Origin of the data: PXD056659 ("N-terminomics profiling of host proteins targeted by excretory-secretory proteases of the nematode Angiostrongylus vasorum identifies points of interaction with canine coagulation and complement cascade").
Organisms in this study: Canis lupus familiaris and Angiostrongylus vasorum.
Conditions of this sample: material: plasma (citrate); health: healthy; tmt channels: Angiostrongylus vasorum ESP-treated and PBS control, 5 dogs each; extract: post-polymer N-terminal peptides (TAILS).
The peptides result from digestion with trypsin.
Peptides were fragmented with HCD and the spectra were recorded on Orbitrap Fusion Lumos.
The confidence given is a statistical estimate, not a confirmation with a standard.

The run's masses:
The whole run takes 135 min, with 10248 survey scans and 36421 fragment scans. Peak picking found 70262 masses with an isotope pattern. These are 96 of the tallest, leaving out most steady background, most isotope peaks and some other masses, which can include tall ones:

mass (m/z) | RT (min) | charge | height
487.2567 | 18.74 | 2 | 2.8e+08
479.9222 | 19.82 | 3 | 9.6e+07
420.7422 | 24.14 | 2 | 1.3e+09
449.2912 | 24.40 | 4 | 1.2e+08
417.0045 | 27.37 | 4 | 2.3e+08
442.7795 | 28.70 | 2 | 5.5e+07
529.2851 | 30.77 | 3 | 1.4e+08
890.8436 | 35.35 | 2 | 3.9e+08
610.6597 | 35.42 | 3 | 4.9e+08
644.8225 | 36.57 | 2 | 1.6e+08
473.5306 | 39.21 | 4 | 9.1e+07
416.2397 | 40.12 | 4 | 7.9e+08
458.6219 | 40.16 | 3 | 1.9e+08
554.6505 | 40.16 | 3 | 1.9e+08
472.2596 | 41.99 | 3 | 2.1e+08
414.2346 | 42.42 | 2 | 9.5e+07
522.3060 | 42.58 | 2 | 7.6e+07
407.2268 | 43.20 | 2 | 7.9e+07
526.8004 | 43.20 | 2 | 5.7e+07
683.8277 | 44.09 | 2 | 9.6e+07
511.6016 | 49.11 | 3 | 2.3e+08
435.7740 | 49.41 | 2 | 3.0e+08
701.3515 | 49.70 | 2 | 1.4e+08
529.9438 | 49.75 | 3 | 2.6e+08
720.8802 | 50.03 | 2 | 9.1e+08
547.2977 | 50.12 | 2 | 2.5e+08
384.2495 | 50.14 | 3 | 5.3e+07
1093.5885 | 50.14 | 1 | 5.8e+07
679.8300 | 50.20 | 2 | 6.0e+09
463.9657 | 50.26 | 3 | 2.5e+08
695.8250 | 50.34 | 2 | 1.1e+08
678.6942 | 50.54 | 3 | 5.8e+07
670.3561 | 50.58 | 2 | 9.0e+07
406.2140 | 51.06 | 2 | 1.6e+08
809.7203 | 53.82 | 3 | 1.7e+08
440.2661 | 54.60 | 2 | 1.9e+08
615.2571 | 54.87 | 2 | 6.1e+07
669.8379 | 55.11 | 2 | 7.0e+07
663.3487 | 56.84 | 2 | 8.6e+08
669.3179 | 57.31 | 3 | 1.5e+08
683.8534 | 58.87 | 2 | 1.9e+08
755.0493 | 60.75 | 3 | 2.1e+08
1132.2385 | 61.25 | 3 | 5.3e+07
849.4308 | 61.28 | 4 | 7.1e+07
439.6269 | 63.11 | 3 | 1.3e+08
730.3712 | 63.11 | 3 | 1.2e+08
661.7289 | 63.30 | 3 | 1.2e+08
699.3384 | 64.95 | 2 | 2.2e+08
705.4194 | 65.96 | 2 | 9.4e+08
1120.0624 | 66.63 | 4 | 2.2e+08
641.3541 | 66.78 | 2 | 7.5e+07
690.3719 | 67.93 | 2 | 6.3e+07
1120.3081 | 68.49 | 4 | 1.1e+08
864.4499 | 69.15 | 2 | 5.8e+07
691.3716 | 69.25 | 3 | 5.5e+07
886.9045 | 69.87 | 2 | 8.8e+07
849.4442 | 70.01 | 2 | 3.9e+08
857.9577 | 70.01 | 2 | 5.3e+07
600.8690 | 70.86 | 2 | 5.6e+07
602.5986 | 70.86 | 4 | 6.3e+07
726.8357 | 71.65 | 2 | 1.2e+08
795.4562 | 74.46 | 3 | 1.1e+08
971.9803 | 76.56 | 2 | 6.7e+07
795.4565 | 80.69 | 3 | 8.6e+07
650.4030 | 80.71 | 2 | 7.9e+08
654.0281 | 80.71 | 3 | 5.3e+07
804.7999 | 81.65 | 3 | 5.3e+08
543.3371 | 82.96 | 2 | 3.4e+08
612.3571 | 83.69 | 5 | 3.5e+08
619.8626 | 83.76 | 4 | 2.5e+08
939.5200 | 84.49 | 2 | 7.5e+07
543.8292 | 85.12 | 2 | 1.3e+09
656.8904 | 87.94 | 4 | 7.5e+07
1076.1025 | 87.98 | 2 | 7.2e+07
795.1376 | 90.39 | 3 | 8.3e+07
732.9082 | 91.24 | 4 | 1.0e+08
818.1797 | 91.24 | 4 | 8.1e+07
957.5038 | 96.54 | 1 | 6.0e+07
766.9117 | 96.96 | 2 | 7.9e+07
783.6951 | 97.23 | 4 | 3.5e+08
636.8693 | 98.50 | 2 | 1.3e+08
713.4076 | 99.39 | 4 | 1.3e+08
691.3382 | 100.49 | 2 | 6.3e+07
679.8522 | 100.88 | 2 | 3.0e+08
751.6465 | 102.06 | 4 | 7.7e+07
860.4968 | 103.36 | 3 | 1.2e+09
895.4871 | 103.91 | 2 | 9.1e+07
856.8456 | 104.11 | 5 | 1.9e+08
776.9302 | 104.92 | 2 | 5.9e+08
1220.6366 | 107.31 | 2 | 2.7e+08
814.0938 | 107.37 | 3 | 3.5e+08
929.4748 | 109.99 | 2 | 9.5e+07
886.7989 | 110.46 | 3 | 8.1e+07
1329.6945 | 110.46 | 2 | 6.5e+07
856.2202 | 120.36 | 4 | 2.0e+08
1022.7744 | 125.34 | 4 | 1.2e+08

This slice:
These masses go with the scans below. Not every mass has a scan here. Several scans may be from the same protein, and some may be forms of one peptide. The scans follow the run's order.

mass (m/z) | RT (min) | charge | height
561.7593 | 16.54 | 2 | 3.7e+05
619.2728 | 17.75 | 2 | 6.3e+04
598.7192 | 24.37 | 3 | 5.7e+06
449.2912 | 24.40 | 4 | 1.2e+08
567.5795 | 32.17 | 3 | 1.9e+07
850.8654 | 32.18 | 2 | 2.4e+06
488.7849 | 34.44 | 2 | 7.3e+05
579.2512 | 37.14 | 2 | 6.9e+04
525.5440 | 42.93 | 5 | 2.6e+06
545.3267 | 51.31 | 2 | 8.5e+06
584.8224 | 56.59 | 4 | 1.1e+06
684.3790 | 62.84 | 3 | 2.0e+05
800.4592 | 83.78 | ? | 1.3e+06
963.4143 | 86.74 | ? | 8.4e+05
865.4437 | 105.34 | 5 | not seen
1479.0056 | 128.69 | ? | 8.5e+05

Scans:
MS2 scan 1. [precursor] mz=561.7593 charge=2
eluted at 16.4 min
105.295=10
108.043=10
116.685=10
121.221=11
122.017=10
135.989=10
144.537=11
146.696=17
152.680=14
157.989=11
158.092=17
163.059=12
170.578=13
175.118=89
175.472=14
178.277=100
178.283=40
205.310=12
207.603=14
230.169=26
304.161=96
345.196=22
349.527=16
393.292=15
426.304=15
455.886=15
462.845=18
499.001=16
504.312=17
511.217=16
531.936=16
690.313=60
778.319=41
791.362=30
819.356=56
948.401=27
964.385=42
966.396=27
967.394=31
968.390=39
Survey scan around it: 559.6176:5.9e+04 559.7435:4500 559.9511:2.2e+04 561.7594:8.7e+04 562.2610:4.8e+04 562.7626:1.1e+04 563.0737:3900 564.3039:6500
Peptide matches: {"[TMT6plex]-DTDEEER": "very likely, 85%"}
Peak assignments: 175.118 = y1 +R, 304.161 = y2 +E, 778.319 = y6, 345.196 = b1 +[TMT6plex]-D, 690.313 = b4 +TDE, 819.356 = b5 +E, 948.401 = b6 +E, 158.092 = y1-NH3, 791.362 = a5, 230.169 = whole tag

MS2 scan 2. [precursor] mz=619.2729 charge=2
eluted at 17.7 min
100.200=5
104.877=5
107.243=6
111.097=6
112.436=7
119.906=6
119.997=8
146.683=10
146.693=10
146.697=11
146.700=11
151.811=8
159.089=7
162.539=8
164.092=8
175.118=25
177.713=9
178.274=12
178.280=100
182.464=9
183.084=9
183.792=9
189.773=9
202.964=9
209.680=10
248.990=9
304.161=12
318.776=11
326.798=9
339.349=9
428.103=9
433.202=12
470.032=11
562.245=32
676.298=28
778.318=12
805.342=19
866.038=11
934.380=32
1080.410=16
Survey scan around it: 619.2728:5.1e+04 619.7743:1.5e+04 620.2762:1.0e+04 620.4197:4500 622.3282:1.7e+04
Compared with scan 1, the neutral mass is about 115.03 Da heavier. Shared peaks include that scan's y1, y2 and y6. Moved by the same mass: scan 1's b4 to 805.342 (b5 here), b5 to 934.380 (b6 here).
Peptide matches: {"[TMT6plex]-DDTDEEER": "near certain, 99%"}
Peak assignments: 175.118 = y1 +R, 304.161 = y2 +E, 433.202 = y3 +E, 562.245 = y4 +E, 778.318 = y6 +TD, 676.298 = b4, 805.342 = b5 +E, 934.380 = b6 +E

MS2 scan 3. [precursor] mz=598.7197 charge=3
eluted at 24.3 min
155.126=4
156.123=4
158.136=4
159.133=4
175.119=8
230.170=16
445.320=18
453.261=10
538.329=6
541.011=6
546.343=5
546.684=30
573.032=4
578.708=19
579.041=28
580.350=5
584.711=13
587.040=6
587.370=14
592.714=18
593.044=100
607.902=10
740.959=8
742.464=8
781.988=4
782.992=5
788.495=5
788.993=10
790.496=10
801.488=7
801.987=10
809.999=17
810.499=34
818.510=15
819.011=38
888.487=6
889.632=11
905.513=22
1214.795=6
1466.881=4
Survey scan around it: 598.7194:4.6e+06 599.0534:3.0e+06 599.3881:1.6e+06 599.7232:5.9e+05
Peptide matches: {"[TMT6plex]-GHRPLDK[TMT6plex]K[TMT6plex]R": "very likely, 95%"}
Peak assignments: 175.119 = y1 +R, 889.632 = y3 +K[TMT6plex]K[TMT6plex], 445.320 = y3++, 1214.795 = y6 +PLD, 607.902 = y6++, 580.350 = b3 +[TMT6plex]-GHR, 905.513 = b6 +PLD, 453.261 = b6++, 888.487 = b6-NH3, 592.714 = p-H2O+++, 593.044 = p-NH3+++, 230.170 = whole tag

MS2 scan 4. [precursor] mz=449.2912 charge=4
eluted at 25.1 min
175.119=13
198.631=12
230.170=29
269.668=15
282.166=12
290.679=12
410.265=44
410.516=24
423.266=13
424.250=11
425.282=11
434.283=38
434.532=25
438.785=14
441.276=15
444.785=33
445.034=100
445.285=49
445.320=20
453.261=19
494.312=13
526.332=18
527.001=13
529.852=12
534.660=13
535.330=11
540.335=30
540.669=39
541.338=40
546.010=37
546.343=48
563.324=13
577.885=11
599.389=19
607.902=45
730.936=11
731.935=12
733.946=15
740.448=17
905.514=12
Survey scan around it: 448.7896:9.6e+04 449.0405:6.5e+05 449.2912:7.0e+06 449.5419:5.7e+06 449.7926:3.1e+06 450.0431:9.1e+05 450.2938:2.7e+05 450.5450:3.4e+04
Same neutral mass as scan 3, in a different charge state. The peaks in common include scan 3's b6, b6++, y1, y3++ and y6++.
Peptide matches: {"[TMT6plex]-GHRPLDK[TMT6plex]K[TMT6plex]R": "very likely, 95%"}
Peak assignments: 175.119 = y1 +R, 445.320 = y3++ +K[TMT6plex]K[TMT6plex], 607.902 = y6++ +PLD, 424.250 = b2 +[TMT6plex]-GH, 290.679 = b3++ +R, 905.514 = b6 +PLD, 453.261 = b6++, 599.389 = y6-NH3++, 563.324 = b3-NH3, 282.166 = b3-NH3++, 444.785 = p-H2O++++, 445.034 = p-NH3++++, 230.170 = whole tag, 445.285 = p-NH3++++ M+1

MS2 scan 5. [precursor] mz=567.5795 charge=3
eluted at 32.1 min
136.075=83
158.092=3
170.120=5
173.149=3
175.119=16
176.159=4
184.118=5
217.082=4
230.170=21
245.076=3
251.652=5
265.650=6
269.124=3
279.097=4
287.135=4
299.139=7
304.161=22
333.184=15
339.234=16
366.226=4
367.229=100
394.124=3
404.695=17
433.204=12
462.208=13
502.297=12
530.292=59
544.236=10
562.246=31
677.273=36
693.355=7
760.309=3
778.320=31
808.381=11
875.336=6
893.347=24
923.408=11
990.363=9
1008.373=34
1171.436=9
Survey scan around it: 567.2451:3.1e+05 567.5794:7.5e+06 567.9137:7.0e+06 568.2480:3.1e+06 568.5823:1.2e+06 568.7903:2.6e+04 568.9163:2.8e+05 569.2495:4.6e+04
Compared with scan 2, this peptide measures about 463.19 Da heavier. Recurring here: that scan's y1, y2, y3, y4 and y6.
Peptide matches: {"[TMT6plex]-HYYDDTDEEER": "near certain, 99%"}
Peak assignments: 175.119 = y1 +R, 304.161 = y2 +E, 433.204 = y3 +E, 562.246 = y4 +E, 677.273 = y5 +D, 778.320 = y6 +T, 893.347 = y7 +D, 1008.373 = y8 +D, 1171.436 = y9 +Y, 367.229 = b1 +[TMT6plex]-H, 184.118 = b1++, 530.292 = b2 +Y, 265.650 = b2++, 693.355 = b3 +Y, 808.381 = b4 +D, 404.695 = b4++, 923.408 = b5 +D, 462.208 = b5++, 158.092 = y1-NH3, 287.135 = y2-NH3, 544.236 = y4-H2O, 760.309 = y6-H2O, 875.336 = y7-H2O, 990.363 = y8-H2O, 339.234 = a1, 502.297 = a2, 217.082 = internal DT, 245.076 = internal DE, 279.097 = internal YD, 394.124 = internal YDD, 136.075 = Y immonium, 230.170 = whole tag

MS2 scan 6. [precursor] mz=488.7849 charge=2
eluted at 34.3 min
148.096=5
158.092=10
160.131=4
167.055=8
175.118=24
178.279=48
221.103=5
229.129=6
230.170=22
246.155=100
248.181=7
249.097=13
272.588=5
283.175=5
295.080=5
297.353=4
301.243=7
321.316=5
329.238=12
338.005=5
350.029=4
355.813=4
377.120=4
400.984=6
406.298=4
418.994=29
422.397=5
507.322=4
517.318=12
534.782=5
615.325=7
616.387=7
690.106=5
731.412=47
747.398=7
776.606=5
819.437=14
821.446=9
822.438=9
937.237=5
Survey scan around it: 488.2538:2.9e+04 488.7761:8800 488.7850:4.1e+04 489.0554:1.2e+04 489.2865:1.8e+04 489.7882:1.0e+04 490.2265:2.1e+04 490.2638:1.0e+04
Peptide matches: {"[TMT6plex]-VSTVDAR": "near certain, 98%"}
Peak assignments: 175.118 = y1 +R, 246.155 = y2 +A, 329.238 = b1 +[TMT6plex]-V, 517.318 = b3 +ST, 616.387 = b4 +V, 731.412 = b5 +D, 158.092 = y1-NH3, 229.129 = y2-NH3, 301.243 = a1, 230.170 = whole tag

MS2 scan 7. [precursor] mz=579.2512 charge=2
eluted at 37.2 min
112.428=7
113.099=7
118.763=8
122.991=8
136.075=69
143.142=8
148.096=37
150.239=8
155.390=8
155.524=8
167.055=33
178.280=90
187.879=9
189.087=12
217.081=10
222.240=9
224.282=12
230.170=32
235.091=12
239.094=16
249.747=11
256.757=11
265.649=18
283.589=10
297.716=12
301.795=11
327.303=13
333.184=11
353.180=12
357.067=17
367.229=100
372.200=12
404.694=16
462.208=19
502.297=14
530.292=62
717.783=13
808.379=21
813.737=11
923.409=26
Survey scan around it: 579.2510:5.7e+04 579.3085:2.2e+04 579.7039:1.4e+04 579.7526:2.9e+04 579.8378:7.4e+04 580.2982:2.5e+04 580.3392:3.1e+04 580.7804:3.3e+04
Compared with scan 5, the neutral mass is about 543.23 Da lighter. The peaks in common include scan 5's b1, b2, b4, b4++, b5 and b5++. Moved by the same mass: that scan's y6 to 235.091 (y2 here).
Peptide matches: {"[TMT6plex]-HYYDDTD": "very likely, 85%"}
Peak assignments: 235.091 = y2 +TD, 367.229 = b1 +[TMT6plex]-H, 530.292 = b2 +Y, 808.379 = b4 +YD, 404.694 = b4++, 923.409 = b5 +D, 462.208 = b5++, 217.081 = y2-H2O, 502.297 = a2, 136.075 = Y immonium, 230.170 = whole tag

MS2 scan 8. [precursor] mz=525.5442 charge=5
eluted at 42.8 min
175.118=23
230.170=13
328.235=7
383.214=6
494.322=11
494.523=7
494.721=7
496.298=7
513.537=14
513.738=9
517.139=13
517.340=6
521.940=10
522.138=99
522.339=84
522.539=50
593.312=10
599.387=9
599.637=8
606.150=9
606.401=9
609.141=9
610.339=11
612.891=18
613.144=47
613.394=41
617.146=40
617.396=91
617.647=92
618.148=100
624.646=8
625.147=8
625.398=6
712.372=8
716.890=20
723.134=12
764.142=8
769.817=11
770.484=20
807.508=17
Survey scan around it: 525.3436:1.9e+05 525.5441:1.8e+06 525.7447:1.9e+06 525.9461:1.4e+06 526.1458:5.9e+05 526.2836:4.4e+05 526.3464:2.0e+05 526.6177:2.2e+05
Peptide matches: {"[TMT6plex]-ARPVK[TMT6plex]PVASQK[TMT6plex]K[TMT6plex]LER": "long shot, 35%"}
Peak assignments: 175.118 = y1 +R, 807.508 = y10++, 723.134 = y13+++ +PVK[TMT6plex], 617.396 = b11+++, 521.940 = p-H2O^5, 522.138 = p-NH3^5, 230.170 = whole tag, 522.339 = p-NH3^5 M+1, 522.539 = p-NH3^5 M+2

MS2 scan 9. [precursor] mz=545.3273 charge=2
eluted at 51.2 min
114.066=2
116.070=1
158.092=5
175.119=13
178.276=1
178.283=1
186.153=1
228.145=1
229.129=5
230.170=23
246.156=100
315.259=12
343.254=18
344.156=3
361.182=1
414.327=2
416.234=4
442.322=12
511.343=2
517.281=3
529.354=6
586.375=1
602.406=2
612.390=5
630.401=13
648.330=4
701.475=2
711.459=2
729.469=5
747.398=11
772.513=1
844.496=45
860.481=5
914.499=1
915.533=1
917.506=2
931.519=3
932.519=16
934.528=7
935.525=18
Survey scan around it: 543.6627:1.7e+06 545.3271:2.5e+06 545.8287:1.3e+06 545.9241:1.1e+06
Against scan 6, the neutral mass is about 113.08 Da heavier. Shared peaks include that scan's y1 and y2. Shifted by that mass: scan 6's b1 to 442.322 (b2 here), b3 to 630.401 (b4 here), b4 to 729.469 (b5 here), b5 to 844.496 (b6 here).
Peptide matches: {"[TMT6plex]-IVSTVDAR": "near certain, 99%"}
Peak assignments: 175.119 = y1 +R, 246.156 = y2 +A, 361.182 = y3 +D, 648.330 = y6 +STV, 747.398 = y7 +V, 343.254 = b1 +[TMT6plex]-I, 442.322 = b2 +V, 529.354 = b3 +S, 630.401 = b4 +T, 729.469 = b5 +V, 844.496 = b6 +D, 915.533 = b7 +A, 158.092 = y1-NH3, 228.145 = y2-H2O, 229.129 = y2-NH3, 344.156 = y3-NH3, 511.343 = b3-H2O, 612.390 = b4-H2O, 711.459 = b5-H2O, 315.259 = a1, 414.327 = a2, 602.406 = a4, 701.475 = a5, 230.170 = whole tag

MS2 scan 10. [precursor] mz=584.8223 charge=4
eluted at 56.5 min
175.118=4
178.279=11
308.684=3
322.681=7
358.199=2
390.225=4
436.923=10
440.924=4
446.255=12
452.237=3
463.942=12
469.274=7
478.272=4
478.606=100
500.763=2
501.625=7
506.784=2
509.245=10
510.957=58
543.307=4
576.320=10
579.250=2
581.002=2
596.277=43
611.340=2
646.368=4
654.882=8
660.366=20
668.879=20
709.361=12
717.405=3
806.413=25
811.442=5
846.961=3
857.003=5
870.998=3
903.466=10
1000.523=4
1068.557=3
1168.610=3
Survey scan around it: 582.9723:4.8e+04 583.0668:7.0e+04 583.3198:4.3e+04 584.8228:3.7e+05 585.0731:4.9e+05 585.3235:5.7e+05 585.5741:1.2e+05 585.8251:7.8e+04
Peptide matches: {"[TMT6plex]-REEAPSLRPAPPPISGGGYR": "near certain, 99%"}
Peak assignments: 175.118 = y1 +R, 509.245 = y5, 596.277 = y6 +S, 709.361 = y7 +I, 806.413 = y8 +P, 903.466 = y9 +P, 452.237 = y9++, 1000.523 = y10 +P, 500.763 = y10++, 1168.610 = y12 +PA, 811.442 = y16++, 846.961 = y17++ +A, 322.681 = b3++ +[TMT6plex]-REE, 358.199 = b4++ +A, 506.784 = b7++ +PSL, 390.225 = b8+++ +R, 668.879 = b10++ +PA, 446.255 = b10+++, 717.405 = b11++ +P, 478.606 = b11+++, 510.957 = b12+++ +P, 543.307 = b13+++ +P, 870.998 = b14++ +I, 581.002 = b14+++, 579.250 = y6-NH3, 576.320 = b8-NH3++, 660.366 = b10-NH3++

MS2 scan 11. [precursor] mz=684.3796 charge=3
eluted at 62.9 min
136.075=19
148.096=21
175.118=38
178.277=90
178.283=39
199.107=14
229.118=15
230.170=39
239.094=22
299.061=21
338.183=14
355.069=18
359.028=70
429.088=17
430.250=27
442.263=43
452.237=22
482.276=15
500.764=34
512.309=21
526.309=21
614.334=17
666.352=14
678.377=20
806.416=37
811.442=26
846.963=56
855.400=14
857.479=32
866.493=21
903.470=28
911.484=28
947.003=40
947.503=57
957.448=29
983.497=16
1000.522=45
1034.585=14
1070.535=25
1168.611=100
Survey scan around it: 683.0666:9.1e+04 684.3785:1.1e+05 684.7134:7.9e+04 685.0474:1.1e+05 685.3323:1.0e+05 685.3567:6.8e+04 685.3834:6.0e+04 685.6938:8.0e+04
Relative to scan 10, the neutral mass is about 285.14 Da lighter. Recurring here: that scan's y8, y9, y9++, y10, y10++, y12, y16++ and y17++. Moved by the same mass, divided by the ion's charge: scan 10's b10++ to 526.309 (b8++ here).
Peptide matches: {"[TMT6plex]-EAPSLRPAPPPISGGGYR": "near certain, 99%"}
Peak assignments: 175.118 = y1 +R, 338.183 = y2 +Y, 806.416 = y8, 903.470 = y9 +P, 452.237 = y9++, 1000.522 = y10 +P, 500.764 = y10++, 1168.611 = y12 +PA, 811.442 = y16++, 846.963 = y17++ +A, 430.250 = b2 +[TMT6plex]-EA, 614.334 = b4 +PS, 442.263 = b6++ +LR, 526.309 = b8++ +PA, 857.479 = b16++, 983.497 = y10-NH3, 866.493 = b6-NH3, 482.276 = b7-NH3++, 1034.585 = b8-NH3, 678.377 = p-H2O+++, 136.075 = Y immonium, 230.170 = whole tag

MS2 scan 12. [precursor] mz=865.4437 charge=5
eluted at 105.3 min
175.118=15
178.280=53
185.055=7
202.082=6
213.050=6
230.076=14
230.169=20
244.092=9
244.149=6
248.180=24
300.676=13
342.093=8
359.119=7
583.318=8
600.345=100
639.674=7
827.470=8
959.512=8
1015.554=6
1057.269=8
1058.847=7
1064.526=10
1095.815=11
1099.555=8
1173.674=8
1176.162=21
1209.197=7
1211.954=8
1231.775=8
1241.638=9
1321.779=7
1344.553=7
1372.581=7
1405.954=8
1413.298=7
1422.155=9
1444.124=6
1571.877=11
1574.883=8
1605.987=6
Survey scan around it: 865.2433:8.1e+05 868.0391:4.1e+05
Peptide matches: {"[TMT6plex]-DNENAINEYSSELEK[TMT6plex]HQLYIEETVTSNIPTNLR via the M+1 peak": "toss-up, 60%"}
Peak assignments: 175.118 = y1 +R, 600.345 = y5, 300.676 = y5++, 827.470 = y7 +NI, 1015.554 = y9 +TS, 583.318 = y5-NH3, 230.169 = whole tag

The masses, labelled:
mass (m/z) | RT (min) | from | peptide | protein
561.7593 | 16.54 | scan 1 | [TMT6plex]-DTDEEER | FGB
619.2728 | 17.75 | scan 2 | [TMT6plex]-DDTDEEER | FGB
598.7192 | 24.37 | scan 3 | [TMT6plex]-GHRPLDK[TMT6plex]K[TMT6plex]R | FGB
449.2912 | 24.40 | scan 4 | [TMT6plex]-GHRPLDK[TMT6plex]K[TMT6plex]R | FGB
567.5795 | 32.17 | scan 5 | [TMT6plex]-HYYDDTDEEER | FGB
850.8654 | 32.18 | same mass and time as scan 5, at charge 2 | [TMT6plex]-HYYDDTDEEER | FGB
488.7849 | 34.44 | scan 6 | [TMT6plex]-VSTVDAR | FGB
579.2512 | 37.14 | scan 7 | [TMT6plex]-HYYDDTD | FGB
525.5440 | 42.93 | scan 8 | [TMT6plex]-ARPVK[TMT6plex]PVASQK[TMT6plex]K[TMT6plex]LER (only a guess) | FGB, if the peptide is right
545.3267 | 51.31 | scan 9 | [TMT6plex]-IVSTVDAR | FGB
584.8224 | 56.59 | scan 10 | [TMT6plex]-REEAPSLRPAPPPISGGGYR | FGB
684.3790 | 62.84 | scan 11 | [TMT6plex]-EAPSLRPAPPPISGGGYR | FGB
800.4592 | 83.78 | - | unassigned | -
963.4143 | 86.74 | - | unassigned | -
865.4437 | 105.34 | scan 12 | [TMT6plex]-DNENAINEYSSELEK[TMT6plex]HQLYIEETVTSNIPTNLR via the M+1 peak (uncertain) | FGB, if the peptide is right
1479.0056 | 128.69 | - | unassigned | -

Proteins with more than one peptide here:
- Scans 1, 2, 3, 4, 5, 6, 7, 9, 10 and 11: 9 peptides of Fibrinogen beta chain (FGB, A0A8C0SGZ1, Canis lupus). These scans cover residues 30-76 of its 495 residues. Scans 8 and 12 may belong here too.